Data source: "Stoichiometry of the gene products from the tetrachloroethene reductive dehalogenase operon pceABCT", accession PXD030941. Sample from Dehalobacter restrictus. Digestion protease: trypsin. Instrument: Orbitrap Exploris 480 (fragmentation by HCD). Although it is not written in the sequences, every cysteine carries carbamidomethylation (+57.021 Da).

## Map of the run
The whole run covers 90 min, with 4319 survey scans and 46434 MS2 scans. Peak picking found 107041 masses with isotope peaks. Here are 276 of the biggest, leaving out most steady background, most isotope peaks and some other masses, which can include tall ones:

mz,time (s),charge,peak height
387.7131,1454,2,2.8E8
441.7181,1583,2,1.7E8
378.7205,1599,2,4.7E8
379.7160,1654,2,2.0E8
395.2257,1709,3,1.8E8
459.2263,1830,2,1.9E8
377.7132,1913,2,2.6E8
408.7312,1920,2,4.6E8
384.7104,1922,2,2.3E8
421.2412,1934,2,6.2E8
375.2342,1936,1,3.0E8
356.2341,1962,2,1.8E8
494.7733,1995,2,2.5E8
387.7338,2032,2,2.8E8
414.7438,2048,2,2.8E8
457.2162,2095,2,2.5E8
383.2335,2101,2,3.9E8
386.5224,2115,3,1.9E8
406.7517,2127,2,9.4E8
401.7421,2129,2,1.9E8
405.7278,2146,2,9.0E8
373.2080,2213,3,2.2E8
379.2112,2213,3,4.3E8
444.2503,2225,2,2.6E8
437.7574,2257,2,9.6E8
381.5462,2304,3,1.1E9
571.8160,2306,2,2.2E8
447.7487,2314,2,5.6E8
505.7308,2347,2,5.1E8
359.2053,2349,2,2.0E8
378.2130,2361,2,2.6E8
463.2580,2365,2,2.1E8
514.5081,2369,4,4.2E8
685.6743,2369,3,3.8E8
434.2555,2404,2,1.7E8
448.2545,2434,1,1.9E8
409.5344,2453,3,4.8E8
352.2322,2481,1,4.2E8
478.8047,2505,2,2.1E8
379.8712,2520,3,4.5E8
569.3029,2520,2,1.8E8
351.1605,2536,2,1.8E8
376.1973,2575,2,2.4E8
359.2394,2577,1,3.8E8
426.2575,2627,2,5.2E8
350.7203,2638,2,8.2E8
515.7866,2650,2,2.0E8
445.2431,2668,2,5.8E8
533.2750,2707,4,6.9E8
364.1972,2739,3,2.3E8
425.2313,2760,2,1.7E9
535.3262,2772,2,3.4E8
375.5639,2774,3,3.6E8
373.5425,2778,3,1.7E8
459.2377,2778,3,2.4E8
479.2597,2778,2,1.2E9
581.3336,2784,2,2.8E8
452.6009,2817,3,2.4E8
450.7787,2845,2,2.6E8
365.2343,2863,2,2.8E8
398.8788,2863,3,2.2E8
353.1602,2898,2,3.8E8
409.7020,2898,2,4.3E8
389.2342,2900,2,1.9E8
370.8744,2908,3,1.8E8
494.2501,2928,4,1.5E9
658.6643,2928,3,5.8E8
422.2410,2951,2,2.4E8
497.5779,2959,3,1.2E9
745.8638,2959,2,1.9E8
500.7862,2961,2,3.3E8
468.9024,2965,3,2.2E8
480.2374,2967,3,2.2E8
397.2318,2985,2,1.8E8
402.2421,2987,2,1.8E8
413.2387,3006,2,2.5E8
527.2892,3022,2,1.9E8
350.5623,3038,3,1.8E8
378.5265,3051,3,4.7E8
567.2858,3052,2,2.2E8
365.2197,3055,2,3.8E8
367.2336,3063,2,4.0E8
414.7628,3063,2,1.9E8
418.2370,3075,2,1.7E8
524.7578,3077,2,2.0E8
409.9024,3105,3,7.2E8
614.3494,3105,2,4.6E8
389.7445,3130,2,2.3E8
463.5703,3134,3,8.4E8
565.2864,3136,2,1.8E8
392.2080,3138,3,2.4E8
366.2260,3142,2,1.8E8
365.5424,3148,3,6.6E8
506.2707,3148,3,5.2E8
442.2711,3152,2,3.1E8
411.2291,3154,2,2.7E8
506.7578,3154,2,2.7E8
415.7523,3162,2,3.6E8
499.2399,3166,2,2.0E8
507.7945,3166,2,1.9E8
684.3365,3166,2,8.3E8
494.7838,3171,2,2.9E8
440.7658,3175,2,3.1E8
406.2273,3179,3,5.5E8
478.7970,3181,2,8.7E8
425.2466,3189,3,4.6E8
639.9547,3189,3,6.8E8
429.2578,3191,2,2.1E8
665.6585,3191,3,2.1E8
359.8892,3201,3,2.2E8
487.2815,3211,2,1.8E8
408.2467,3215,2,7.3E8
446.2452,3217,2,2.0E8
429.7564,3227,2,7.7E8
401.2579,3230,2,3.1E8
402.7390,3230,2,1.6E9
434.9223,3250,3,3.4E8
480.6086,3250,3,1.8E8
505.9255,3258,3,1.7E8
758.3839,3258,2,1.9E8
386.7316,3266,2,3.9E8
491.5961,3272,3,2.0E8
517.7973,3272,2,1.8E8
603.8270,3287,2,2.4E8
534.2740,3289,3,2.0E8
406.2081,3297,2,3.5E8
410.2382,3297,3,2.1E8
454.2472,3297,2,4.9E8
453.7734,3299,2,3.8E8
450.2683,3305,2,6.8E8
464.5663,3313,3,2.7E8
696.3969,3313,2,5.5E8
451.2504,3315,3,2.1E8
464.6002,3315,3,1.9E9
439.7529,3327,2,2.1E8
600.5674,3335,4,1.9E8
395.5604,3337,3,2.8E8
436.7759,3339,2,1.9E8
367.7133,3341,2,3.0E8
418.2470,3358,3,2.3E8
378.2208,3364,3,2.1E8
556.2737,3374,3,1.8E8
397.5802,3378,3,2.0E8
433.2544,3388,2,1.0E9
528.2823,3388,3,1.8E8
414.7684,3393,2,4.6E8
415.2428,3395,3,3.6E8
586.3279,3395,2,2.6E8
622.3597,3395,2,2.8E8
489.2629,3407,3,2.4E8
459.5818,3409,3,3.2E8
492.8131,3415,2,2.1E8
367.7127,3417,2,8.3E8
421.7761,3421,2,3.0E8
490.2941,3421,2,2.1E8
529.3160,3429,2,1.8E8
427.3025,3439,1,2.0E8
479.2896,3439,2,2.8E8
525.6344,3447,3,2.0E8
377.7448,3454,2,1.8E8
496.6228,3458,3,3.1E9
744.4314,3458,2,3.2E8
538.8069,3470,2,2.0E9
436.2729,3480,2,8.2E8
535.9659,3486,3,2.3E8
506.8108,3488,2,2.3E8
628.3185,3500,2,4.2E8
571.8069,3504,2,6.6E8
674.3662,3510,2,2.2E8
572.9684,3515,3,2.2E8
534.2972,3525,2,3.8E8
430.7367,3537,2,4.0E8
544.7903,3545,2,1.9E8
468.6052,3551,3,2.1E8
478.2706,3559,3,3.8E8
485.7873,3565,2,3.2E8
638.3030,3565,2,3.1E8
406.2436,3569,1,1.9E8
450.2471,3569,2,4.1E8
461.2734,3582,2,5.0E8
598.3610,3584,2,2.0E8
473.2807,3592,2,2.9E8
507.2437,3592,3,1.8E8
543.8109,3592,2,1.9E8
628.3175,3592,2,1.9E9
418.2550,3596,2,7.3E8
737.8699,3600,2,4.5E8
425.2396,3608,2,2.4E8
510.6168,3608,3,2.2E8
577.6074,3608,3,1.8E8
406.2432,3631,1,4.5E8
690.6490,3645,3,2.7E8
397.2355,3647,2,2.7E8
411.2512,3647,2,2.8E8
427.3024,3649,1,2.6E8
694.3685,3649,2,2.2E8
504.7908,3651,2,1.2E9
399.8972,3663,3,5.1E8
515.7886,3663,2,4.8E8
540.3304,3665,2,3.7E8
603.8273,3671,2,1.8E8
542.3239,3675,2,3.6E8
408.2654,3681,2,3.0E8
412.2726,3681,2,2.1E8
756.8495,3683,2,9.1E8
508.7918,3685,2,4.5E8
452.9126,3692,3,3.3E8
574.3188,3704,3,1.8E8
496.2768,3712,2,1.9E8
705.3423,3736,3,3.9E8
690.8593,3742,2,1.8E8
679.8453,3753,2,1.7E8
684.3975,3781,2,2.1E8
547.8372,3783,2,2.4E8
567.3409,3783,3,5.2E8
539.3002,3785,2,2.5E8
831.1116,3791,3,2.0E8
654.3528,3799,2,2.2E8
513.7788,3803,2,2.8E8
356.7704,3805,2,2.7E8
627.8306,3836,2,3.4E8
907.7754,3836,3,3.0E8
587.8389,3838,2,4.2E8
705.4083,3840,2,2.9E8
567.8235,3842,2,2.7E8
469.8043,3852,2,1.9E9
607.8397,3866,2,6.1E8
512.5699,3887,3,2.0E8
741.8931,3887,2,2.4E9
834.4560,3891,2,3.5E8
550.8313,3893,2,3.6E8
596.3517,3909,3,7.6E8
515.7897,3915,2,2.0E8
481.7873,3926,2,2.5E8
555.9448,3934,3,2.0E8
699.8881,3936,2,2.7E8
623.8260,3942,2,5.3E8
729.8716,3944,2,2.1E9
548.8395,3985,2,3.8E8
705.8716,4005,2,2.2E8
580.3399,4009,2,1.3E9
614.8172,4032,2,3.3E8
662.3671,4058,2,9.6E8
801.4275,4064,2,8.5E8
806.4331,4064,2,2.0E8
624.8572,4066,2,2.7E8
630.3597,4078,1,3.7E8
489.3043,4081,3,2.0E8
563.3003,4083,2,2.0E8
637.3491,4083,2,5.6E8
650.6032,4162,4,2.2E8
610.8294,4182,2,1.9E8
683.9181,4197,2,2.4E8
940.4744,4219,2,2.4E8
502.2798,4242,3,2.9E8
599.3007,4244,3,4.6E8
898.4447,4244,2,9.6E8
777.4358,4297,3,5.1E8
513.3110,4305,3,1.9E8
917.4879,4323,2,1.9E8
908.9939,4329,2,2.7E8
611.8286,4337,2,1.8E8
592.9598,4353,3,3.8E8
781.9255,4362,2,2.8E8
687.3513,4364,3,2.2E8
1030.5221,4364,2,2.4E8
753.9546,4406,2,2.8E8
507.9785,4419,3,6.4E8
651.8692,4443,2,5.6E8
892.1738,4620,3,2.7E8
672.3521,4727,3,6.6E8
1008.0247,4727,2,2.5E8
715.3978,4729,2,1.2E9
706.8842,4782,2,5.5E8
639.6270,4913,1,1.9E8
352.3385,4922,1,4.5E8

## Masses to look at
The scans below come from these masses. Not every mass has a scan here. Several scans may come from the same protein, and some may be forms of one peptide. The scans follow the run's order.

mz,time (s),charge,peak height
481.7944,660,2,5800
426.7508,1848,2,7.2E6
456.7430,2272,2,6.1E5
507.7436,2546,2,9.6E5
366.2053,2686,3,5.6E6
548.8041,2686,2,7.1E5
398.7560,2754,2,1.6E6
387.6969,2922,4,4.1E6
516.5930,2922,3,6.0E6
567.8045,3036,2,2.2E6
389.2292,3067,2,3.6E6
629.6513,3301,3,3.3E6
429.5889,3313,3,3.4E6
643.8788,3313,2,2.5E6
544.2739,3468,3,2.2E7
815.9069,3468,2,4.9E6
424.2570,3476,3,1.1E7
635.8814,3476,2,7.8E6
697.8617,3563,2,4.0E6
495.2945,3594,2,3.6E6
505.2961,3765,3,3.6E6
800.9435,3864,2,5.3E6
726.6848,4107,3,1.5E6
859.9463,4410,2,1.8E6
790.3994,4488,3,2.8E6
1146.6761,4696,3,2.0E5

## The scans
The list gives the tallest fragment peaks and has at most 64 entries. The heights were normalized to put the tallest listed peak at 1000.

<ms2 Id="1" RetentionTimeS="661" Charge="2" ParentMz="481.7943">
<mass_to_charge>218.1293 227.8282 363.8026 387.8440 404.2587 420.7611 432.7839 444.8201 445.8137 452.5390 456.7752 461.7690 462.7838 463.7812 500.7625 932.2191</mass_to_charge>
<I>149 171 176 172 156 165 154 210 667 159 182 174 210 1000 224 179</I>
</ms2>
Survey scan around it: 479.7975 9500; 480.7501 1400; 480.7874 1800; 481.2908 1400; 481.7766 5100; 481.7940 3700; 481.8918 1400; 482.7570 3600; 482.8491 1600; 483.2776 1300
Candidates, best first: no reliable match

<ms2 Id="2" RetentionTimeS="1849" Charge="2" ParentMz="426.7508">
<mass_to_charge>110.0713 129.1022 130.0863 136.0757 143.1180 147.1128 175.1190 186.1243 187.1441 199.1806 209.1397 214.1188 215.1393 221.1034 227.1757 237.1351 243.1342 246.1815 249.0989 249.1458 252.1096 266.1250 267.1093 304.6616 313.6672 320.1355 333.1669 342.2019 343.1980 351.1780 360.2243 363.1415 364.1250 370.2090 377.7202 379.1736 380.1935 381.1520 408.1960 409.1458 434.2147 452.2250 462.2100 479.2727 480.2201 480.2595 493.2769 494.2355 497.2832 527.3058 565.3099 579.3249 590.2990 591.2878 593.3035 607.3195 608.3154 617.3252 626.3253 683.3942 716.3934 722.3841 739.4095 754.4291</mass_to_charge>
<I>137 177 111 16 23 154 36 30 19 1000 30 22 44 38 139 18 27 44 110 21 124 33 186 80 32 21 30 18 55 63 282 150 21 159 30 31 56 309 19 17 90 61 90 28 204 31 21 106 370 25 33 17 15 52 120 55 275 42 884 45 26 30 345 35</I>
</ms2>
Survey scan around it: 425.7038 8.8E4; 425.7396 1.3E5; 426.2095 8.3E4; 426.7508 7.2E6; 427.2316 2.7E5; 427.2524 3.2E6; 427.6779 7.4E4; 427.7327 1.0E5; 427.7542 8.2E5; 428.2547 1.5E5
Candidates, best first:
#1 LIEHNVK (99%)
From: Hydroxymethylpyrimidine/phosphomethylpyrimidine kinase (thiD, A0A857DEW5)
Interpreted peaks: 199.1806 is a2; 626.3253 is y5; 497.2832 is y4; 739.4095 is y6; 381.1520 is internal EHN; 360.2243 is y3; 608.3154 is y5-18; 480.2201 is internal EHNV; 267.1093 is internal EH; 129.1022 is y1-18; 370.2090 is y6^2; 147.1128 is y1; 363.1415 is internal EHN-18; 227.1757 is b2; 110.0713 is imm(H); 252.1096 is internal HN; 130.0863 is y1-17; 249.0989 is internal EH-18; 494.2355 is internal IEHN; 304.6616 is y5-18^2; 351.1780 is internal HNV; 380.1935 is internal IEH; 343.1980 is y3-17; 607.3195 is b5; 215.1393 is internal IE-28; 246.1815 is y2; 313.6672 is y5^2; 480.2595 is y4-17; 722.3841 is y6-17; 186.1243 is internal NV-28; 479.2727 is y4-18; 243.1342 is internal IE; 214.1188 is internal NV; 249.1458 is y4^2; 493.2769 is b4; 579.3249 is a5; 590.2990 is b5-17

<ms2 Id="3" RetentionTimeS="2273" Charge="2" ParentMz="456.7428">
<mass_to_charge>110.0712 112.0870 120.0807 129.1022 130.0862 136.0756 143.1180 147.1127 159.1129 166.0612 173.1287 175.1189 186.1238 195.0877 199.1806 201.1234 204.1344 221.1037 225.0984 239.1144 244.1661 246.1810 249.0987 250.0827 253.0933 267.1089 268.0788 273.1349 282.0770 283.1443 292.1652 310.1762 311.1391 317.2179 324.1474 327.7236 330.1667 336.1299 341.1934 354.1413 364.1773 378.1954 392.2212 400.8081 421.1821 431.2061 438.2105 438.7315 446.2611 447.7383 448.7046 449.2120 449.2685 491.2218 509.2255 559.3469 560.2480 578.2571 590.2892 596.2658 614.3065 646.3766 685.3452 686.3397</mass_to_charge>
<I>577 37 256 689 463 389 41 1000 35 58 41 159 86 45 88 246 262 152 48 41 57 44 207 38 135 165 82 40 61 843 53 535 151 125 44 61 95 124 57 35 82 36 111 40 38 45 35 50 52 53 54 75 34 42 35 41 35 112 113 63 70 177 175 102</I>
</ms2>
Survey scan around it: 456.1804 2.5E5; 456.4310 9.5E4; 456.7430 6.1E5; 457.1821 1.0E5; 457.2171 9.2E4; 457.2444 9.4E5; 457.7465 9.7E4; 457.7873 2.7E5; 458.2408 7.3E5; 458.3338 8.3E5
Candidates, best first:
#1 EHSLEIGK (99%)
From: Hydroxymethylpyrimidine/phosphomethylpyrimidine kinase (thiD, A0A857DEW5)
Interpreted peaks: 147.1127 is y1; 129.1022 is y1-18; 110.0712 is imm(H); 130.0862 is y1-17; 204.1344 is y2; 249.0987 is b2-18; 646.3766 is y6; 267.1089 is b2; 317.2179 is y3; 336.1299 is b3-18; 578.2571 is b5-18; 392.2212 is y7^2; 330.1667 is internal SLE; 186.1238 is y2-18; 449.2120 is b4-18; 596.2658 is b5; 447.7383 is prec-18^2; 446.2611 is y4; 559.3469 is y5; 239.1144 is a2; 354.1413 is b3

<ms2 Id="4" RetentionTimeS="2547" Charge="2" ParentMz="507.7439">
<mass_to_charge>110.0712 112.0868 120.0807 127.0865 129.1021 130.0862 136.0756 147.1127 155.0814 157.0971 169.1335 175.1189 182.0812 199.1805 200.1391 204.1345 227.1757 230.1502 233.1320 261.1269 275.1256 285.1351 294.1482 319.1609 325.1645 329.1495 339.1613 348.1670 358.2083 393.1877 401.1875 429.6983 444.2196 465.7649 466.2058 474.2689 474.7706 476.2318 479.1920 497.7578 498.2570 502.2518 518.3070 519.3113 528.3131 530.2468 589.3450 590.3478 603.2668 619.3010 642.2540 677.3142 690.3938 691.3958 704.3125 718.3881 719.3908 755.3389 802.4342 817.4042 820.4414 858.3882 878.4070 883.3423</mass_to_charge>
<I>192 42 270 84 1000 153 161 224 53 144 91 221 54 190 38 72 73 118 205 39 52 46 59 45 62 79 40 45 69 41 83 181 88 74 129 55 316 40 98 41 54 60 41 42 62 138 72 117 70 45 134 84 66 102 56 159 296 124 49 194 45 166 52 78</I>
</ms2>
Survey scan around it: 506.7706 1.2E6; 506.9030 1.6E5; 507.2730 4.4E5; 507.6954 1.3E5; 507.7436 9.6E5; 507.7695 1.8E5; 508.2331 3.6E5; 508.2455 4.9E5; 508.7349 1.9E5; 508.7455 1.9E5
Candidates, best first:
#1 GVGPTHHFY (99%)
From: Hydroxymethylpyrimidine/phosphomethylpyrimidine kinase (thiD, A0A857DEW5)
Interpreted peaks: 129.1021 is a2; 120.0807 is imm(F); 110.0712 is imm(H); 429.6983 is y7^2; 858.3882 is y7; 136.0756 is imm(Y); 157.0971 is b2; 466.2058 is y3; 401.1875 is y6^2; 329.1495 is y2; 603.2668 is y4; 704.3125 is y5; 182.0812 is y1; 393.1877 is internal GPTH

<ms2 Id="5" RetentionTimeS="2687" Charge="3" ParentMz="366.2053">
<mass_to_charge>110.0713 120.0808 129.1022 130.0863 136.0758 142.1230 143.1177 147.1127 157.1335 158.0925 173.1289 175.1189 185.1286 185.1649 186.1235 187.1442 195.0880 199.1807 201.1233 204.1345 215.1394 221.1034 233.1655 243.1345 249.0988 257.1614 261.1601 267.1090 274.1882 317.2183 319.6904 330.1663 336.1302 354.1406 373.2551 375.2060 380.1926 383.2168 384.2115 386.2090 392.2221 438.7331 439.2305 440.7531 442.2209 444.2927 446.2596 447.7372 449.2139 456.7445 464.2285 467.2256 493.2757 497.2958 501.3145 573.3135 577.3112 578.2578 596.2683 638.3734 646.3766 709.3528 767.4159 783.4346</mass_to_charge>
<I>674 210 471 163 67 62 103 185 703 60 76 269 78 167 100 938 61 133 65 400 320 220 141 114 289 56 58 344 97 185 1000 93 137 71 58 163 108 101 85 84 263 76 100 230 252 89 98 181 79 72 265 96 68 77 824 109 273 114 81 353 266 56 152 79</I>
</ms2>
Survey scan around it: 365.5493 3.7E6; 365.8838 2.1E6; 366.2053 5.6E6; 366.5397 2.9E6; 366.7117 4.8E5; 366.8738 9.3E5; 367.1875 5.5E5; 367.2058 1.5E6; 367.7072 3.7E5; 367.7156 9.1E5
Relative to scan 3, this peptide measures about 184.12 Da heavier. Recurring here: that scan's y1, y2, y3, y4, y6 and y7^2.
Candidates, best first:
#1 AIEHSLEIGK (99%)
From: Hydroxymethylpyrimidine/phosphomethylpyrimidine kinase (thiD, A0A857DEW5)
Interpreted peaks: 157.1335 is a2; 110.0713 is imm(H); 129.1022 is y1-18; 204.1345 is y2; 646.3766 is y6; 392.2221 is y7^2; 147.1127 is y1; 317.2183 is y3; 447.7372 is y8-18^2; 130.0863 is y1-17; 336.1302 is internal EHS-18; 380.1926 is internal IEH; 383.2168 is y7-18^2; 186.1235 is y2-18; 446.2596 is y4; 467.2256 is internal IEHS; 330.1663 is internal SLE; 783.4346 is y7; 185.1286 is b2; 456.7445 is y8^2; 354.1406 is internal EHS

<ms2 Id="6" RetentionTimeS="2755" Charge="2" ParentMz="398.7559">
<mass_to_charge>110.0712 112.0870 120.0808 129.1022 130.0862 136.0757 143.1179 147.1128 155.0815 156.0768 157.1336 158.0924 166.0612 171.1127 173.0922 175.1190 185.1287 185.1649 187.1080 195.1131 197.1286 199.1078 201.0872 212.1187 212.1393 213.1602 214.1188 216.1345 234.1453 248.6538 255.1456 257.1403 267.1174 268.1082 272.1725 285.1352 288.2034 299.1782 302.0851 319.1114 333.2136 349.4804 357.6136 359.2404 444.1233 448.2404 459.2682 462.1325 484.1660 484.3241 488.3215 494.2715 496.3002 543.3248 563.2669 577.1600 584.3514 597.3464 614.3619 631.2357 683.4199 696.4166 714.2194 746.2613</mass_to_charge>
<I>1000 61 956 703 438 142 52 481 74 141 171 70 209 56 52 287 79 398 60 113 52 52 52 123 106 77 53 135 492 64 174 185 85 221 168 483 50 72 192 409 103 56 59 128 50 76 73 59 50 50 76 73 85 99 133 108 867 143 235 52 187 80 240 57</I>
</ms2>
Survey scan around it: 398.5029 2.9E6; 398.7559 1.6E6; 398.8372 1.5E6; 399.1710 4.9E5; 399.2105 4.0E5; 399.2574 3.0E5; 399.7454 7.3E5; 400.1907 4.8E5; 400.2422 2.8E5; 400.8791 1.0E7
Candidates, best first: no reliable match

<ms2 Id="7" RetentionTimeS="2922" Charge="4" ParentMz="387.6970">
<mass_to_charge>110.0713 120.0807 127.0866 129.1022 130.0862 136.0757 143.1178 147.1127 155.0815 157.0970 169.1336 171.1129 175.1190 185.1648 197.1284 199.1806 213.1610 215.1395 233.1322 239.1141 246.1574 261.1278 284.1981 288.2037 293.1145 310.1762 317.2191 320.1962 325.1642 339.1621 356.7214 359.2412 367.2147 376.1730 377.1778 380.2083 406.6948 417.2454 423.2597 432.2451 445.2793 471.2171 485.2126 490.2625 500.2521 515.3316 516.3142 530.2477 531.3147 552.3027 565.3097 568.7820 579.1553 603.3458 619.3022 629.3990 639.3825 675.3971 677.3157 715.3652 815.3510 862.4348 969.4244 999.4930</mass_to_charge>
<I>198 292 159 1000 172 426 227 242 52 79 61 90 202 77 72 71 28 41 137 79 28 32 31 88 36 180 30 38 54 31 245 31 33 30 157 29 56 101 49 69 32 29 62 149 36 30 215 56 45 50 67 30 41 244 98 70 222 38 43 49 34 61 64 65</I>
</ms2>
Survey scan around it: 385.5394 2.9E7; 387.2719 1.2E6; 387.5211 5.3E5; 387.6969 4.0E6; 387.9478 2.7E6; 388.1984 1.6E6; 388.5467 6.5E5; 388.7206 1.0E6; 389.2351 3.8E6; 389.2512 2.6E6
Against scan 4, the neutral mass is about 533.29 Da heavier. Shared peaks include that scan's b2. Moved by the same mass: that scan's y1 to 715.3652 (y5 here), y2 to 862.4348 (y6 here), y3 to 999.4930 (y7 here).
Candidates, best first:
#1 GVGPTHHFYEIYK (99%)
From: Hydroxymethylpyrimidine/phosphomethylpyrimidine kinase (thiD, A0A857DEW5)
Interpreted peaks: 129.1022 is a2; 136.0757 is imm(Y); 120.0807 is imm(F); 147.1127 is y1; 110.0713 is imm(H); 310.1762 is y2; 130.0862 is y1-17; 127.0866 is internal GP-28; 619.3022 is y9^2; 239.1141 is internal TH; 157.0970 is b2; 999.4930 is y7; 862.4348 is y6; 155.0815 is internal GP; 552.3027 is y4; 423.2597 is y3; 715.3652 is y5; 500.2521 is y7^2; 293.1145 is internal YE; 376.1730 is internal THH; 568.7820 is y8^2

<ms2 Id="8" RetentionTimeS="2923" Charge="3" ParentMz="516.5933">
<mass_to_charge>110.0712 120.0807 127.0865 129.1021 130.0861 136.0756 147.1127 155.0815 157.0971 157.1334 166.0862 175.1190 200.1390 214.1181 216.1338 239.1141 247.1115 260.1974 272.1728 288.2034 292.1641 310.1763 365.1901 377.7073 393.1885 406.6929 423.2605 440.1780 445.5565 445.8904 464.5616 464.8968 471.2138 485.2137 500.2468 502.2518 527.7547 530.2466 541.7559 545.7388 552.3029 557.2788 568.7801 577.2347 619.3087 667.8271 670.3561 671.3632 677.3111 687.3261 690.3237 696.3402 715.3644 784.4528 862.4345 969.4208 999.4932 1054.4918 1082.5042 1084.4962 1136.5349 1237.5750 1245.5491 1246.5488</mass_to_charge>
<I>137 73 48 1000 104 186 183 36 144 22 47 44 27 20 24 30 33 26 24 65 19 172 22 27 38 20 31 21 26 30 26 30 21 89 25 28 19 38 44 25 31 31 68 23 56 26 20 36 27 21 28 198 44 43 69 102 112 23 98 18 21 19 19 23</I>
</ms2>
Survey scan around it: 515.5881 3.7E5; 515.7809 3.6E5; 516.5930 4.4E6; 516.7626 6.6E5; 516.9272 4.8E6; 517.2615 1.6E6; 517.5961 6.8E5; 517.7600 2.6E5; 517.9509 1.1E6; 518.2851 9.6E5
Same neutral mass as scan 7, at another charge and at about the same time. Shared peaks include scan 7's y3, y4, y5, y6, y7, y7^2, y8^2 and y9^2.
Candidates, best first:
#1 GVGPTHHFYEIYK (99%)
From: Hydroxymethylpyrimidine/phosphomethylpyrimidine kinase (thiD, A0A857DEW5)
Interpreted peaks: 129.1021 is a2; 696.3402 is y11^2; 136.0756 is imm(Y); 147.1127 is y1; 310.1763 is y2; 157.0971 is b2; 110.0712 is imm(H); 999.4932 is y7; 130.0861 is y1-17; 120.0807 is imm(F); 862.4345 is y6; 568.7801 is y8^2; 619.3087 is y9^2; 127.0865 is internal GP-28; 715.3644 is y5; 393.1885 is internal GPTH; 155.0815 is internal GP; 423.2605 is y3; 552.3029 is y4; 445.8904 is y10^3 13C; 239.1141 is internal TH; 464.8968 is y11^3 13C; 445.5565 is y10^3; 667.8271 is y10^2; 464.5616 is y11^3; 500.2468 is y7^2; 440.1780 is internal FYE; 214.1181 is b3; 292.1641 is y2-18

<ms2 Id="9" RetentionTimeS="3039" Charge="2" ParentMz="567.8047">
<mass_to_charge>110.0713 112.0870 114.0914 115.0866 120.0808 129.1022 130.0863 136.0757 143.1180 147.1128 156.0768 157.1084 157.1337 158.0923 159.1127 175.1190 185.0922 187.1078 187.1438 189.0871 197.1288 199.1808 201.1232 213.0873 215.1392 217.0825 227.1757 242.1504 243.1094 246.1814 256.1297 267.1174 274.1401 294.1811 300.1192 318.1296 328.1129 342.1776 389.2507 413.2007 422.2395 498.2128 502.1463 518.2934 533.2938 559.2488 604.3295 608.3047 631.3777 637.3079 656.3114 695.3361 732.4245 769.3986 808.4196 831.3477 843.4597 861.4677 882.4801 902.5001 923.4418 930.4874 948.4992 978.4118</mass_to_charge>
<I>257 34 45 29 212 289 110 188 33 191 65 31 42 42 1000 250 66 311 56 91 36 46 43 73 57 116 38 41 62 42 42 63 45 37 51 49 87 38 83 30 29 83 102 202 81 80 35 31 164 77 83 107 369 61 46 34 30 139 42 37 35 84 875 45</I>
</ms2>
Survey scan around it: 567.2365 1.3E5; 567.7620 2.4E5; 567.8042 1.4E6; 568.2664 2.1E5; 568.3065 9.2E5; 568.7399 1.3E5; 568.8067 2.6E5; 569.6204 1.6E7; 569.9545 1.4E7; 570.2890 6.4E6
Candidates, best first:
#1 SVSETIETIR (99%)
From: Hydroxymethylpyrimidine/phosphomethylpyrimidine kinase (thiD, A0A857DEW5)
Interpreted peaks: 159.1127 is a2; 948.4992 is y8; 732.4245 is y6; 187.1078 is b2; 175.1190 is y1; 518.2934 is y4; 631.3777 is y5; 861.4677 is y7; 217.0825 is internal SE; 189.0871 is internal SE-28; 930.4874 is y8-18; 389.2507 is y3; 215.1392 is internal TI; 187.1438 is internal TI-28; 300.1192 is internal SET-18; 318.1296 is internal SET; 274.1401 is b3; 158.0923 is y1-17; 256.1297 is b3-18; 197.1288 is internal TI-18; 112.0870 is imm(R-17); 157.1084 is y1-18; 843.4597 is y7-18

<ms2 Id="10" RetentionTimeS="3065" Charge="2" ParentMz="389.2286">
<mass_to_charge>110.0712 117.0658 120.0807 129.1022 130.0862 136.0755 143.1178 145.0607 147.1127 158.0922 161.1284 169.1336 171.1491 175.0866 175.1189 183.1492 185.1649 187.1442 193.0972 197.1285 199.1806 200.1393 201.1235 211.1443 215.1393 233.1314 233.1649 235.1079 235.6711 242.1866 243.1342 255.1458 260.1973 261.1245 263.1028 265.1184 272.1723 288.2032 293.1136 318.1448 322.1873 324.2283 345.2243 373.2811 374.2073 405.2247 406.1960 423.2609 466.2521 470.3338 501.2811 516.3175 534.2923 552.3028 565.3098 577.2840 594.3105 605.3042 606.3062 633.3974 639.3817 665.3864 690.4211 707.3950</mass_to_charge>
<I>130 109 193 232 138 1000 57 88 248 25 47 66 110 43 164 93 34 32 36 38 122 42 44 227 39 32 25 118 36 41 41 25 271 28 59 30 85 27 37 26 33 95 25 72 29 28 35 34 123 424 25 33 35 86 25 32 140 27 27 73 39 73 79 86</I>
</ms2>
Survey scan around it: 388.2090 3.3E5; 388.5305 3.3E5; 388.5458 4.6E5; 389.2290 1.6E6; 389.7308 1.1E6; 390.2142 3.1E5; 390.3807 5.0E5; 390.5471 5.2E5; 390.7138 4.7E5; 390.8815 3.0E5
Candidates, best first:
#1 SGYPLLK (99%)
From: Hydroxymethylpyrimidine/phosphomethylpyrimidine kinase (thiD, A0A857DEW5)
Interpreted peaks: 136.0755 is imm(Y); 470.3338 is y4; 260.1973 is y2; 147.1127 is y1; 129.1022 is y1-18; 211.1443 is internal PL; 130.0862 is y1-17; 117.0658 is a2; 324.2283 is internal PLL; 183.1492 is internal PL-28; 145.0607 is b2; 690.4211 is y6; 633.3974 is y5; 373.2811 is y3; 242.1866 is y2-18; 235.6711 is y4^2; 374.2073 is internal YPL; 261.1245 is internal YP; 318.1448 is internal GYP

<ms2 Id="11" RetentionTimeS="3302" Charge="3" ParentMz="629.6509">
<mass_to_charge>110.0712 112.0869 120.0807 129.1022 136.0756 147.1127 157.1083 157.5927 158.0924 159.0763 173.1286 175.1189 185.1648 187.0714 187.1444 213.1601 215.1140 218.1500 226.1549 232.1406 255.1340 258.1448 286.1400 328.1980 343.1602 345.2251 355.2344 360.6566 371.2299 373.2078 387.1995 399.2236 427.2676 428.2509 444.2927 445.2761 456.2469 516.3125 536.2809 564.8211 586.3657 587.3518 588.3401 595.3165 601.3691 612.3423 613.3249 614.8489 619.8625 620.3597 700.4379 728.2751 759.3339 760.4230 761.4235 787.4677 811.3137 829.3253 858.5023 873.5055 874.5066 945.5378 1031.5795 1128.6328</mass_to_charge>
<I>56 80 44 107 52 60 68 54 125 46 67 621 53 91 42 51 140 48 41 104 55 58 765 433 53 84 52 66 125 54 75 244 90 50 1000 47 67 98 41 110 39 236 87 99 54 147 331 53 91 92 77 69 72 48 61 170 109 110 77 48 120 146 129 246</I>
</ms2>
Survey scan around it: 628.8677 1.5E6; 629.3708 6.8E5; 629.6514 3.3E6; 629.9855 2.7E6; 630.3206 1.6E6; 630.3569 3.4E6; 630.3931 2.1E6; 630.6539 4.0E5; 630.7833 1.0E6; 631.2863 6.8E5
Candidates, best first:
#1 NTHGTGCTLSASIAANLAK (99%)
From: Hydroxymethylpyrimidine/phosphomethylpyrimidine kinase (thiD, A0A857DEW5)
Interpreted peaks: 587.3518 is y6; 787.4677 is y8; 945.5378 is y10; 829.3253 is b8; 811.3137 is b8-18; 129.1022 is y1-18; 516.3125 is y5; 427.2676 is y4-18; 858.5023 is y9; 700.4379 is y7; 728.2751 is b7; 147.1127 is y1; 110.0712 is imm(H); 428.2509 is y4-17; 218.1500 is y2; 445.2761 is y4

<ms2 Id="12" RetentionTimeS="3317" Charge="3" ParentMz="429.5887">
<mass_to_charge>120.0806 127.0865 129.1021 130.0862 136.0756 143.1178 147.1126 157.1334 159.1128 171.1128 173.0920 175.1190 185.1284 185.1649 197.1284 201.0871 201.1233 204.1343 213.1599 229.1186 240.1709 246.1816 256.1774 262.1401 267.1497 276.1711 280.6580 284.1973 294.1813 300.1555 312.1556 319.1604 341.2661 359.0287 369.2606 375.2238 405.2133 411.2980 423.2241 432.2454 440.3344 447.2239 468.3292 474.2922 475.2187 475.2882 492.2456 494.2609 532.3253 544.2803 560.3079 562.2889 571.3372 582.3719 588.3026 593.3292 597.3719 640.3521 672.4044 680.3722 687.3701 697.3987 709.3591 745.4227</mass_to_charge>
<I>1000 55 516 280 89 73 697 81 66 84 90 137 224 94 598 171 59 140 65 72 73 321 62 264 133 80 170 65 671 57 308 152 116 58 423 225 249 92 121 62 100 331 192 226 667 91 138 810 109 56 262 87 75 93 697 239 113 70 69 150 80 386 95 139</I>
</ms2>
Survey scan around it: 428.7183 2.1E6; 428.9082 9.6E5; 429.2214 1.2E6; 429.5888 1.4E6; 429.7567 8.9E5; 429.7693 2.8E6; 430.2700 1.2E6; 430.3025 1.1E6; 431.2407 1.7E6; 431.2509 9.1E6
Candidates, best first:
#1 RIVLDPVM[+15.9949]ISK (99%)
From: Hydroxymethylpyrimidine/phosphomethylpyrimidine kinase (thiD, A0A857DEW5)
Interpreted peaks: 494.2609 is y4; 147.1126 is y1; 129.1021 is y1-18; 369.2606 is b3; 447.2239 is internal VM[+15.9949]IS; 312.1556 is internal DPV; 130.0862 is y1-17; 593.3292 is y5; 341.2661 is a3; 597.3719 is b5; 544.2803 is internal PVM[+15.9949]IS; 127.0865 is b2-17^2

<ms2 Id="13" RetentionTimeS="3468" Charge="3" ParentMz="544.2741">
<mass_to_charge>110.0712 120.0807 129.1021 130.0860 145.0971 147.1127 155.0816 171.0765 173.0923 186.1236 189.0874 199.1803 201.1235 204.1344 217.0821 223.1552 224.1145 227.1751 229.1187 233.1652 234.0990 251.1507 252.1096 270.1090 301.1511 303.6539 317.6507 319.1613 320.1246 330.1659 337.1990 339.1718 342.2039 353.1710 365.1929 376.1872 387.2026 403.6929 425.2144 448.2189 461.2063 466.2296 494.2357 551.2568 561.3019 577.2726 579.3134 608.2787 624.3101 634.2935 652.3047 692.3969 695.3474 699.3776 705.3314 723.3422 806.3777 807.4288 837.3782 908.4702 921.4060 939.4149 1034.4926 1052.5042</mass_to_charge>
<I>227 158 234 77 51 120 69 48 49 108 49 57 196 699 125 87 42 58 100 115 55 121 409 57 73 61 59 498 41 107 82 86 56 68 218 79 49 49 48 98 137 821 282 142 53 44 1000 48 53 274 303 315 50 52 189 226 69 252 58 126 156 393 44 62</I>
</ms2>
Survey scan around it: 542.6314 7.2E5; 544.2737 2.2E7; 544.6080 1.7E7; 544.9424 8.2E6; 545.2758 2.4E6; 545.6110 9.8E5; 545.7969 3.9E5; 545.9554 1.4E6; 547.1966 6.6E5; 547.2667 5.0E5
Candidates, best first:
#1 GGHLEGTATDILFDGK (99%)
From: Hydroxymethylpyrimidine/phosphomethylpyrimidine kinase (thiD, A0A857DEW5)
Interpreted peaks: 579.3134 is y5; 466.2296 is y4; 204.1344 is y2; 319.1613 is y3; 252.1096 is b3; 939.4149 is b10; 692.3969 is y6; 652.3047 is b7; 494.2357 is b5; 634.2935 is b7-18; 807.4288 is y7; 129.1021 is y1-18; 110.0712 is imm(H); 723.3422 is b8; 365.1929 is b4; 201.1235 is internal DI-28; 705.3314 is b8-18; 120.0807 is imm(F); 921.4060 is b10-18; 551.2568 is b6; 461.2063 is b10-18^2; 908.4702 is y8; 217.0821 is internal TD; 251.1507 is internal HL; 147.1127 is y1; 186.1236 is y2-18; 330.1659 is internal TDI; 229.1187 is internal DI; 448.2189 is y4-18; 223.1552 is internal HL-28; 337.1990 is a4; 376.1872 is internal LFD; 130.0860 is y1-17; 301.1511 is y3-18; 806.3777 is b9-18; 155.0816 is internal TA-18; 353.1710 is b8-18^2; 1052.5042 is b11; 317.6507 is b7-18^2; 227.1751 is internal IL; 199.1803 is internal IL-28; 342.2039 is internal DIL; 234.0990 is b3-18; 624.3101 is a7; 561.3019 is y5-18; 145.0971 is internal TA-28; 695.3474 is a8; 403.6929 is b9-18^2; 173.0923 is internal TA; 189.0874 is internal TD-28; 1034.4926 is b11-18; 224.1145 is a3; 320.1246 is internal FDG

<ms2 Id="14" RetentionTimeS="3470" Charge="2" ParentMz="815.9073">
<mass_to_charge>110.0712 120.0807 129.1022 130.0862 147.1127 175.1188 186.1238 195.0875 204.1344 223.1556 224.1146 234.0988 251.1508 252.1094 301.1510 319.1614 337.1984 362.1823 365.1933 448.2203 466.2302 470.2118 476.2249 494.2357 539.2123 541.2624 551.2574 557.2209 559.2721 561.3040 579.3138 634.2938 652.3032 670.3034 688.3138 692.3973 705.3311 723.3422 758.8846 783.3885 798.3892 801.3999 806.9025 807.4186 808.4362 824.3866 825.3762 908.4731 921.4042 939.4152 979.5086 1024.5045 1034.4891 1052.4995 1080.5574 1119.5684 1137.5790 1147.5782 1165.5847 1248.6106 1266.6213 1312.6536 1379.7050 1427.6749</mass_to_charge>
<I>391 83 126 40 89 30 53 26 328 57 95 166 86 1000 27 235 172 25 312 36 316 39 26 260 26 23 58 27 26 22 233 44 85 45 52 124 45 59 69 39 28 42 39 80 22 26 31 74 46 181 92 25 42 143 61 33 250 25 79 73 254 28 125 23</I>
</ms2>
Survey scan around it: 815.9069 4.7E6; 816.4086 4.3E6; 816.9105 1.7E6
The same neutral mass as scan 13, in a different charge state and at about the same time. Recurring here: scan 13's y1, y2, y3, y4, y5, y6, y7 and y8.
Candidates, best first:
#1 GGHLEGTATDILFDGK (99%)
From: Hydroxymethylpyrimidine/phosphomethylpyrimidine kinase (thiD, A0A857DEW5)
Interpreted peaks: 252.1094 is b3; 110.0712 is imm(H); 204.1344 is y2; 466.2302 is y4; 365.1933 is b4; 494.2357 is b5; 1266.6213 is y12; 1137.5790 is y11; 319.1614 is y3; 579.3138 is y5; 939.4152 is b10; 337.1984 is a4; 234.0988 is b3-18; 1052.4995 is b11; 129.1022 is y1-18; 1379.7050 is y13; 692.3973 is y6; 224.1146 is a3; 979.5086 is y9; 147.1127 is y1; 251.1508 is internal HL; 652.3032 is b7; 120.0807 is imm(F); 807.4186 is y7; 1165.5847 is b12; 908.4731 is y8; 1248.6106 is y12-18; 758.8846 is y14^2; 1080.5574 is y10; 723.3422 is b8; 551.2574 is b6; 223.1556 is internal HL-28; 186.1238 is y2-18; 921.4042 is b10-18; 705.3311 is b8-18; 634.2938 is b7-18; 1034.4891 is b11-18; 130.0862 is y1-17; 470.2118 is b10^2; 806.9025 is prec-18^2; 448.2203 is y4-18; 1119.5684 is y11-18; 1312.6536 is b13; 301.1510 is y3-18; 476.2249 is b5-18; 195.0875 is internal GH; 824.3866 is b9; 1024.5045 is a11; 1147.5782 is b12-18; 1427.6749 is b14; 561.3040 is y5-18

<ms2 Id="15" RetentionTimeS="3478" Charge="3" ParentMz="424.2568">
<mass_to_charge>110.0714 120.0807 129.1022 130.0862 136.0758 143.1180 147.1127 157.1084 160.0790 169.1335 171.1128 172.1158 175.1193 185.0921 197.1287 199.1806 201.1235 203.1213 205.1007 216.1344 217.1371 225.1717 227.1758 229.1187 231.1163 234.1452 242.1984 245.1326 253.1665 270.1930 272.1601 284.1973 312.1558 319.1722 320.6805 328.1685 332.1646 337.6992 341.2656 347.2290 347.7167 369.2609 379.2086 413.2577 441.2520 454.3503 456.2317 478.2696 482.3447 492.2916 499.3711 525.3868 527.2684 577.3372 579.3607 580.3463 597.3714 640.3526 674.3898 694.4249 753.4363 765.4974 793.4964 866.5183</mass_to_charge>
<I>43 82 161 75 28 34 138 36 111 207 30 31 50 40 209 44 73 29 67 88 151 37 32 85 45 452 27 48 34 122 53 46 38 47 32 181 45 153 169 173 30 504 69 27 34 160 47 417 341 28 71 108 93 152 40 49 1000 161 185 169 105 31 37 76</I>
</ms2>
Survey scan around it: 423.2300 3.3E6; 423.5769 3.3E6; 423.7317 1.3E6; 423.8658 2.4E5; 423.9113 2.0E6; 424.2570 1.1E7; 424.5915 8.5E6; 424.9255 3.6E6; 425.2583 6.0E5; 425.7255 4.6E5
Relative to scan 12, this peptide measures about 16.00 Da lighter. The peaks in common include that scan's b3, b5 and y1. Shifted by that mass: that scan's y4 to 478.2696, y5 to 577.3372.
Candidates, best first:
#1 RIVLDPVMISK (99%)
From: Hydroxymethylpyrimidine/phosphomethylpyrimidine kinase (thiD, A0A857DEW5)
Interpreted peaks: 597.3714 is b5; 369.2609 is b3; 234.1452 is y2; 478.2696 is y4; 482.3447 is b4; 197.1287 is internal PV; 169.1335 is internal PV-28; 674.3898 is y6; 328.1685 is internal PVM; 347.2290 is y3; 694.4249 is b6; 341.2656 is a3; 129.1022 is y1-18; 454.3503 is a4; 337.6992 is y6^2; 577.3372 is y5; 217.1371 is internal MI-28; 147.1127 is y1; 270.1930 is b2; 216.1344 is y2-18; 229.1187 is internal LD; 130.0862 is y1-17; 201.1235 is internal IS; 580.3463 is b5-17; 245.1326 is internal MI; 231.1163 is internal VM; 332.1646 is internal MIS; 579.3607 is b5-18; 312.1558 is internal DPV; 793.4964 is b7; 441.2520 is internal PVMI; 253.1665 is b2-17; 765.4974 is a7; 347.7167 is b6^2; 203.1213 is internal VM-28; 242.1984 is a2
Likely interfering peptide: MTGILILAHGSR, charge 3, m/z 423.58; its peaks: 175.1193 is y1; 319.1722 is y3; 456.2317 is y4; 527.2684 is y5; 640.3526 is y6; 753.4363 is y7; 866.5183 is y8

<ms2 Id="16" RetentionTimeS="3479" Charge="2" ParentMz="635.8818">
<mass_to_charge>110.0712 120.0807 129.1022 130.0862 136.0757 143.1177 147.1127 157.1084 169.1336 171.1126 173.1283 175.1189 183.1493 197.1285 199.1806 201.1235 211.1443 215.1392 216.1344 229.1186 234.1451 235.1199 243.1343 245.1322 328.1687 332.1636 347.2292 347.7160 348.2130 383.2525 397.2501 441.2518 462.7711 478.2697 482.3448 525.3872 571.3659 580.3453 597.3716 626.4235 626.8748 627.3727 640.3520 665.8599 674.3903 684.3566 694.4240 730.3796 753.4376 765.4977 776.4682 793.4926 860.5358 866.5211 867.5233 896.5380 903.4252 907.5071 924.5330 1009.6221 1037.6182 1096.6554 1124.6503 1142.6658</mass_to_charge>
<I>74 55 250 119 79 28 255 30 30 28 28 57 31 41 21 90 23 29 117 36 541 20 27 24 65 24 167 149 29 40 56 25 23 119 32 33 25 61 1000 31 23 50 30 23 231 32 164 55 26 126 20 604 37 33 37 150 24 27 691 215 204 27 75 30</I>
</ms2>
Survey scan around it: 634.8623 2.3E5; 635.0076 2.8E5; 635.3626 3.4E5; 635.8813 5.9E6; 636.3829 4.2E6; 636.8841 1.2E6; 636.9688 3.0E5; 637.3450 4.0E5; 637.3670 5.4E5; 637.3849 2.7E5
The same neutral mass as scan 15, in a different charge state and at about the same time. Recurring here: scan 15's b6, b6^2, b7, y1, y2, y3, y4 and y6.
Candidates, best first:
#1 RIVLDPVMISK (99%)
From: Hydroxymethylpyrimidine/phosphomethylpyrimidine kinase (thiD, A0A857DEW5)
Interpreted peaks: 597.3716 is b5; 924.5330 is b8; 793.4926 is b7; 234.1451 is y2; 147.1127 is y1; 129.1022 is y1-18; 674.3903 is y6; 1009.6221 is a9; 1037.6182 is b9; 347.2292 is y3; 694.4240 is b6; 896.5380 is a8; 347.7160 is b6^2; 765.4977 is a7; 130.0862 is y1-17; 478.2697 is y4; 216.1344 is y2-18; 201.1235 is internal IS; 1124.6503 is b10; 328.1687 is internal PVM; 580.3453 is b5-17; 397.2501 is b7^2; 627.3727 is prec-17^2; 197.1285 is internal PV; 229.1186 is internal LD; 482.3448 is b4; 169.1336 is internal PV-28; 173.1283 is internal IS-28; 1096.6554 is a10; 907.5071 is b8-17; 441.2518 is internal PVMI; 332.1636 is internal MIS; 245.1322 is internal MI; 462.7711 is b8^2; 626.8748 is prec-18^2; 776.4682 is b7-17

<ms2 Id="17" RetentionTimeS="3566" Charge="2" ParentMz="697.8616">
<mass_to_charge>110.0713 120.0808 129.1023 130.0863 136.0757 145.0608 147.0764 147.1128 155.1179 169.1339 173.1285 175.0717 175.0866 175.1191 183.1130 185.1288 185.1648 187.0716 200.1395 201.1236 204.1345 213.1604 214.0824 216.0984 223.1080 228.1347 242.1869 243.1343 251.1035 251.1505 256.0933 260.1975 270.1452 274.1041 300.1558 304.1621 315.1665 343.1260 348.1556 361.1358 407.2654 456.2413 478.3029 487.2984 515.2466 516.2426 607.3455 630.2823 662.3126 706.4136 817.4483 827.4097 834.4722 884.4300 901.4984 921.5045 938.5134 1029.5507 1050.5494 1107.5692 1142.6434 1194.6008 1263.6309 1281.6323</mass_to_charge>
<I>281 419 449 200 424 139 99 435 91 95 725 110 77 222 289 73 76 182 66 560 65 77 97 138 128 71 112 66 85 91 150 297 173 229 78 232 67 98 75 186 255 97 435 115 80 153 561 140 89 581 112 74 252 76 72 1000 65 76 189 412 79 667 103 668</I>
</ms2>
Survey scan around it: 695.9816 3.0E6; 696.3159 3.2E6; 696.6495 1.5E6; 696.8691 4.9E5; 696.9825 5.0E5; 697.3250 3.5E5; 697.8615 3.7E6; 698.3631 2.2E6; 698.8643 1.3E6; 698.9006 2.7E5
Candidates, best first:
#1 ISSGESQVEAFLK (99%)
From: L7Ae/L30e/S12e/Gadd45 family protein (GQ588_05905, A0A857DJ67)
Interpreted peaks: 921.5045 is y8; 173.1285 is a2; 1281.6323 is y12; 1194.6008 is y11; 706.4136 is y6; 607.3455 is y5; 201.1236 is b2; 129.1023 is y1-18; 147.1128 is y1; 478.3029 is y4; 120.0808 is imm(F); 1107.5692 is y10; 260.1975 is y2; 183.1130 is b2-18; 407.2654 is y3; 834.4722 is y7; 274.1041 is internal SGE; 130.0863 is y1-17; 1050.5494 is y9; 361.1358 is internal SSGE; 187.0716 is internal GE; 270.1452 is b3-18; 256.0933 is internal SGE-18; 145.0608 is internal SG; 216.0984 is internal SQ; 242.1869 is y2-18; 817.4483 is y7-17; 175.0717 is internal SS; 1263.6309 is y12-18; 147.0764 is internal SS-28; 300.1558 is internal VEA; 348.1556 is internal EAF; 228.1347 is internal QV; 315.1665 is internal SQV; 200.1395 is internal QV-28

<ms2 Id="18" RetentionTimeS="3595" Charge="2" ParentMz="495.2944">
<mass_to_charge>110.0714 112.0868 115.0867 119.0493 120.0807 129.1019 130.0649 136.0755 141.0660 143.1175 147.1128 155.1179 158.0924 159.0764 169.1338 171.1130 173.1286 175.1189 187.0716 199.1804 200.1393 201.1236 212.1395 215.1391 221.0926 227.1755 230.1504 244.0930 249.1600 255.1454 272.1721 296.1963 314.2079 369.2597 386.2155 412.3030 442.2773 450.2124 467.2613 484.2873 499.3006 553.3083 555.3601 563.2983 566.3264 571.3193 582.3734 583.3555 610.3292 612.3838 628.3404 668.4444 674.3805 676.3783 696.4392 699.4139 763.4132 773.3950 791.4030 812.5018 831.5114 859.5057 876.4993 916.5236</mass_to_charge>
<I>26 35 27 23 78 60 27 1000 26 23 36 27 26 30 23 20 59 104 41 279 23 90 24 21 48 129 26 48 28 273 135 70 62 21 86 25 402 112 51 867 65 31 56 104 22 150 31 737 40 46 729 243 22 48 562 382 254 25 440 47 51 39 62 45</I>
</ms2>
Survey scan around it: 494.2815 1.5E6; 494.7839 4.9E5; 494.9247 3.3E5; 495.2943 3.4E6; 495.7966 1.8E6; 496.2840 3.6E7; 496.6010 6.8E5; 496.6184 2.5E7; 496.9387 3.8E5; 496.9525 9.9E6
Candidates, best first:
#1 ILSLLGM[+15.9949]AR (90%)
From: L7Ae/L30e/S12e/Gadd45 family protein (GQ588_05905, A0A857DJ67)
Interpreted peaks: 699.4139 is y7-64; 199.1804 is a2; 763.4132 is y7; 227.1755 is b2; 450.2124 is y4; 563.2983 is y5; 175.1189 is y1; 386.2155 is y4-64; 296.1963 is b3-18; 499.3006 is y5-64; 314.2079 is b3; 876.4993 is y8; 676.3783 is y6; 812.5018 is y8-64; 612.3838 is y6-64; 112.0868 is imm(R-17); 158.0924 is y1-17
Likely interfering peptide: RVIDVLYGEGLPR, charge 3, m/z 496.28; its peaks: 272.1721 is y2; 369.2597 is b3; 442.2773 is y4; 484.2873 is b4; 571.3193 is y5; 583.3555 is b5; 628.3404 is y6; 696.4392 is b6; 791.4030 is y7; 859.5057 is b7; 916.5236 is b8

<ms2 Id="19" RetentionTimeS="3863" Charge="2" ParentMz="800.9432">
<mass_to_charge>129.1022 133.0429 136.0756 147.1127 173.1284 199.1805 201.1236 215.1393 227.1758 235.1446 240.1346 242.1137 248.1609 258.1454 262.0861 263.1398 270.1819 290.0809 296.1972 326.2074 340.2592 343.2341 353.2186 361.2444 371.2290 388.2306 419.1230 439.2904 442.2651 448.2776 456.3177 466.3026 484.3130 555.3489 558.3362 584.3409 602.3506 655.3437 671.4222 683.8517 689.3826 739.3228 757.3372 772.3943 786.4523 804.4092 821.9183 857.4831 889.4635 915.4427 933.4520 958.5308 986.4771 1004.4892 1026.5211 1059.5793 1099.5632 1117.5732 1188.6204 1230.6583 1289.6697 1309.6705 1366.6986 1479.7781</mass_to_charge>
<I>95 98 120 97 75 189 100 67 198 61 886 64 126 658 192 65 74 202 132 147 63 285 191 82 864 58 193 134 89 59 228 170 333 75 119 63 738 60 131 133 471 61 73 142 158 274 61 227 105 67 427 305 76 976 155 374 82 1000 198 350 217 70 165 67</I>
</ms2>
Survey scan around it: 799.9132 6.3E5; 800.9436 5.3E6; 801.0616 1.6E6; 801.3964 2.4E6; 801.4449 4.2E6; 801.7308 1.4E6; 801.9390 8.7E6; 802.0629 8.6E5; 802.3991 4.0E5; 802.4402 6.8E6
Candidates, best first:
#1 GSLLIIAEDSPGSITK (99%)
From: L7Ae/L30e/S12e/Gadd45 family protein (GQ588_05905, A0A857DJ67)
Interpreted peaks: 1117.5732 is y11; 1004.4892 is y10; 240.1346 is b3-18; 371.2290 is b4; 602.3506 is y6; 258.1454 is b3; 689.3826 is y7; 933.4520 is y9; 1230.6583 is y12; 484.3130 is b5; 343.2341 is y3-18; 804.4092 is y8; 456.3177 is a5; 227.1758 is internal LL; 353.2186 is b4-18; 199.1805 is internal LL-28; 466.3026 is b5-18; 248.1609 is y2; 147.1127 is y1; 129.1022 is y1-18; 361.2444 is y3; 1099.5632 is y11-18; 986.4771 is y10-18; 915.4427 is y9-18; 215.1393 is internal IT; 242.1137 is internal SPG; 340.2592 is internal LLI; 584.3409 is y6-18; 448.2776 is y4
Likely interfering peptide: ISLTETTADLAVAAAR, charge 2, m/z 801.94; its peaks: 201.1236 is b2; 388.2306 is y4; 558.3362 is y6; 671.4222 is y7; 857.4831 is y9; 958.5308 is y10; 1059.5793 is y11; 1188.6204 is y12; 1289.6697 is y13

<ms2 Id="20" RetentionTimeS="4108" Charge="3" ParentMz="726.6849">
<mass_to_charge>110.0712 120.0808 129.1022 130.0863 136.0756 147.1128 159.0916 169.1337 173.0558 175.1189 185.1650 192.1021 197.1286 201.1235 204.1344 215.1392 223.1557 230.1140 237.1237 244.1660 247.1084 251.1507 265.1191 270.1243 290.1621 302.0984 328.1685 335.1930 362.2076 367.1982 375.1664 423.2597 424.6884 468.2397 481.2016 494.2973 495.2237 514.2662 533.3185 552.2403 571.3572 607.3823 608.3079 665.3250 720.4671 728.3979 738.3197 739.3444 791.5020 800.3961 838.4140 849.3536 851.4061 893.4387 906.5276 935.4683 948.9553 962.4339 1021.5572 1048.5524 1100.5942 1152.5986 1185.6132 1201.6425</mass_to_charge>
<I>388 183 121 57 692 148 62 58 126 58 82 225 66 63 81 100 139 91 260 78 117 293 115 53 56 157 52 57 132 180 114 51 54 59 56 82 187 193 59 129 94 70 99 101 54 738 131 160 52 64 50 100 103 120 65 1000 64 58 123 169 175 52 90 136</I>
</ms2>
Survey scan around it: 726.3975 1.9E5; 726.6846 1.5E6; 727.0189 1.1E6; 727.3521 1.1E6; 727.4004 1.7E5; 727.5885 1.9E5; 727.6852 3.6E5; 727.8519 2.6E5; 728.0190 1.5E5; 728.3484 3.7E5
Candidates, best first:
#1 YTQWADDLHIPVMICSTK (99%)
From: L7Ae/L30e/S12e/Gadd45 family protein (GQ588_05905, A0A857DJ67)
Interpreted peaks: 935.4683 is y8; 136.0756 is imm(Y); 110.0712 is imm(H); 251.1507 is internal LH; 237.1237 is a2; 495.2237 is y4; 1048.5524 is y9; 739.3444 is y6; 302.0984 is internal ADD; 147.1128 is y1; 223.1557 is internal LH-28; 129.1022 is y1-18; 893.4387 is y15^2; 247.1084 is b2-18; 265.1191 is b2; 375.1664 is b3-18; 608.3079 is y5; 230.1140 is internal TQ; 1185.6132 is y10; 197.1286 is internal PV; 800.3961 is y14^2; 948.9553 is y16-17^2; 468.2397 is y8^2; 169.1337 is internal PV-28; 130.0863 is y1-17; 335.1930 is y3; 481.2016 is internal DDLH; 328.1685 is internal PVM; 838.4140 is y7

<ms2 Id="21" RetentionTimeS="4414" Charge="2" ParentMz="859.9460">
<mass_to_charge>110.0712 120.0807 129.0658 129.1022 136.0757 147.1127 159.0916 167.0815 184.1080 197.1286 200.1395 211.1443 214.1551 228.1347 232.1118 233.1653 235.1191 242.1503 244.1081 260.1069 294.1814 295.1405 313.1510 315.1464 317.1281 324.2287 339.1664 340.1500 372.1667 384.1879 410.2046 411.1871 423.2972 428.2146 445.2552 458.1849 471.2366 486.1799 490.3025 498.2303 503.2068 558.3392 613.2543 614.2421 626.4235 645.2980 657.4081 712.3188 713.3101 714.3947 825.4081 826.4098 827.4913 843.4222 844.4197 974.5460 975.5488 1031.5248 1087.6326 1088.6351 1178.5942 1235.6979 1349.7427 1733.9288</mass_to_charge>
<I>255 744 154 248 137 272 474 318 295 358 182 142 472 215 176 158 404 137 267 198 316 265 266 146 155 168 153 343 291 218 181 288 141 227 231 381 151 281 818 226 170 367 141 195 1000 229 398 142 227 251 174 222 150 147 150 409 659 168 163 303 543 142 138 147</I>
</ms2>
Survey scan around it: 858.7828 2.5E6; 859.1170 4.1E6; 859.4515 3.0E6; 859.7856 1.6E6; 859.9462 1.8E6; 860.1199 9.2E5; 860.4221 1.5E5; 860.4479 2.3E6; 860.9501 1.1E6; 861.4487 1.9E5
Candidates, best first:
#1 QIDAIFEDIEVDALK (90%)
From: Hydroxymethylpyrimidine/phosphomethylpyrimidine kinase (thiD, A0A857DEW5)
Interpreted peaks: 120.0807 is imm(F); 1178.5942 is y10; 214.1551 is a2; 340.1500 is b3-17; 411.1871 is b4-17; 147.1127 is y1; 129.1022 is y1-18; 428.2146 is b4; 410.2046 is b4-18; 1031.5248 is y9; 339.1664 is b3-18; 242.1503 is b2
Likely interfering peptide: QMGWQVIPSQANFIFISHPVFK, charge 3, m/z 858.78; its peaks: 260.1069 is b2; 294.1814 is y2; 317.1281 is b3; 490.3025 is y4; 503.2068 is b4; 714.3947 is y6; 843.4222 is b7; 974.5460 is y8; 1087.6326 is y9

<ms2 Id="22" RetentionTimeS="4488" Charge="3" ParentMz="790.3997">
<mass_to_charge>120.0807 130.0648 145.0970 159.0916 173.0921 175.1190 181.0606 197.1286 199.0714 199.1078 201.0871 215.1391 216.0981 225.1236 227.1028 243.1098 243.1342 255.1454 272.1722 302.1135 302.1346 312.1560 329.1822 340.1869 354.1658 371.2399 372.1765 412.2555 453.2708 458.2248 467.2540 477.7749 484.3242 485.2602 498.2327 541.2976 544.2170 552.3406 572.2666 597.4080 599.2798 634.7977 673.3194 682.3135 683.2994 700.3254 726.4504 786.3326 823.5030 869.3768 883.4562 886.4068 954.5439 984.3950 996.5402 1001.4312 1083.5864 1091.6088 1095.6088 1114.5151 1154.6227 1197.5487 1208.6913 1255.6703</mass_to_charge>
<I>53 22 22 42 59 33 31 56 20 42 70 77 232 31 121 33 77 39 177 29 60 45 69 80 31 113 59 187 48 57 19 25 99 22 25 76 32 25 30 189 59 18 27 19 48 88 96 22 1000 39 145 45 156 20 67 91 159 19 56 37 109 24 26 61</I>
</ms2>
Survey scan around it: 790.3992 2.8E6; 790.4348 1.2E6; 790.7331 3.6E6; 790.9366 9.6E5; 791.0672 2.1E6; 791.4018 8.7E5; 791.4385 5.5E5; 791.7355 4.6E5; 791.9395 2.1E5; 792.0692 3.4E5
Candidates, best first: no confident match
Seems to contain ions of: ELEIVLPISFYEK, charge 2, m/z 790.44; its peaks: 243.1342 is b2; 372.1765 is b3; 485.2602 is b4; 673.3194 is y5; 883.4562 is y7; 996.5402 is y8; 1095.6088 is y9; 1208.6913 is y10

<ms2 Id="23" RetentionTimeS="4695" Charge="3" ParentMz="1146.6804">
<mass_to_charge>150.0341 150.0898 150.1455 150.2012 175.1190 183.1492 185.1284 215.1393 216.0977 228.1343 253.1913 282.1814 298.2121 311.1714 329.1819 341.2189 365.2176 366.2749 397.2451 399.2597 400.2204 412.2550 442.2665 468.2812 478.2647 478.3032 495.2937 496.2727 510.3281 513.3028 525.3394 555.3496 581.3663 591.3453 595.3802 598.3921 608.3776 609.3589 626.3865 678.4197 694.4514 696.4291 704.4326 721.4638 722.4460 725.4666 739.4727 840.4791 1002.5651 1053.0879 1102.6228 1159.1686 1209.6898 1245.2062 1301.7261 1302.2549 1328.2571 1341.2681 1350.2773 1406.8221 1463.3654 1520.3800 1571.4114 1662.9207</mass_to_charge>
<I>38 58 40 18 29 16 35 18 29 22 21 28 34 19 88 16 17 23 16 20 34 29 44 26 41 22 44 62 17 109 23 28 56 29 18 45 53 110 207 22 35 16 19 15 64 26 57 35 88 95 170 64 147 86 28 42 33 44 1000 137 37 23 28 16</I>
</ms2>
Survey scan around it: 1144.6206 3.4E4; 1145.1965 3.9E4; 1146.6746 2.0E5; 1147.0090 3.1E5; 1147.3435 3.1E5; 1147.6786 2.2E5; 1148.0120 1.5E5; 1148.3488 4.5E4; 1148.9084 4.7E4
Candidates, best first:
#1 ALITNLLPLATIVTPNIPEAETITGRPILNLR (99%)
From: Hydroxymethylpyrimidine/phosphomethylpyrimidine kinase (thiD, A0A857DEW5)
Interpreted peaks: 1350.2773 is y25^2; 626.3865 is b6; 1102.6228 is y20^2; 1209.6898 is y22^2; 1406.8221 is y26^2; 609.3589 is b6-17; 513.3028 is b5; 1053.0879 is y19^2; 329.1819 is internal ITN; 1002.5651 is y18^2; 1245.2062 is y23^2; 1159.1686 is y21^2; 722.4460 is b7-17; 496.2727 is b5-17; 739.4727 is b7; 608.3776 is b6-18; 598.3921 is a6; 1341.2681 is y25-18^2; 495.2937 is b5-18; 442.2665 is internal LITN; 1463.3654 is y27^2; 840.4791 is y15^2; 185.1284 is b2; 298.2121 is b3; 216.0977 is internal TN; 175.1190 is y1; 282.1814 is internal PLA; 725.4666 is y6; 1520.3800 is y28^2; 228.1343 is internal NL; 399.2597 is b4; 311.1714 is internal ITN-18; 215.1393 is internal IT; 595.3802 is internal PLATIV; 1662.9207 is y15-17; 341.2189 is internal NLL; 721.4638 is b7-18

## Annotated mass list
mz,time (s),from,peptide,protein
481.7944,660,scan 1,unknown,-
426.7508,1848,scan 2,LIEHNVK,thiD
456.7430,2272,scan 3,EHSLEIGK,thiD
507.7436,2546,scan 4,GVGPTHHFY,thiD
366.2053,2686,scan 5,AIEHSLEIGK,thiD
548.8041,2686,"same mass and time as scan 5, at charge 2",AIEHSLEIGK,thiD
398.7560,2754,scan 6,unknown,-
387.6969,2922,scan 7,GVGPTHHFYEIYK,thiD
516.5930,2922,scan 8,GVGPTHHFYEIYK,thiD
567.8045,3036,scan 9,SVSETIETIR,thiD
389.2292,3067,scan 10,SGYPLLK,thiD
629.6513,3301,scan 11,NTHGTGCTLSASIAANLAK,thiD
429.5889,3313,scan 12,RIVLDPVM[+15.9949]ISK,thiD
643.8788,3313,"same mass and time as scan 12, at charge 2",RIVLDPVM[+15.9949]ISK,thiD
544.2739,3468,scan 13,GGHLEGTATDILFDGK,thiD
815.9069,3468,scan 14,GGHLEGTATDILFDGK,thiD
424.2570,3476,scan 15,RIVLDPVMISK,thiD
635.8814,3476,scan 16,RIVLDPVMISK,thiD
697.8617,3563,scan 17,ISSGESQVEAFLK,L7Ae/L30e/S12e/Gadd45 family protein (A0A857DJ67)
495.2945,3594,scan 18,ILSLLGM[+15.9949]AR,L7Ae/L30e/S12e/Gadd45 family protein (A0A857DJ67)
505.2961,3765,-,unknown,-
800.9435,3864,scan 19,GSLLIIAEDSPGSITK,L7Ae/L30e/S12e/Gadd45 family protein (A0A857DJ67)
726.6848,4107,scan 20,YTQWADDLHIPVMICSTK,L7Ae/L30e/S12e/Gadd45 family protein (A0A857DJ67)
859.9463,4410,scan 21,QIDAIFEDIEVDALK,thiD
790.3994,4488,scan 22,unknown,-
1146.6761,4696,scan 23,ALITNLLPLATIVTPNIPEAETITGRPILNLR,thiD

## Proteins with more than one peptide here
- Scans 2, 3, 4, 5, 7, 8, 9, 10, 11, 12, 13, 14, 15, 16, 21 and 23: 12 peptides of Hydroxymethylpyrimidine/phosphomethylpyrimidine kinase (thiD, A0A857DEW5). These scans cover residues 61-75, 80-89, 92-116, 122-153, 174-189, 203-221 and 239-261 of its 268 residues.
- Scans 17, 18, 19 and 20: 4 peptides of L7Ae/L30e/S12e/Gadd45 family protein (GQ588_05905, A0A857DJ67). These scans cover residues 5-13, 18-30 and 34-67 of its 105 residues.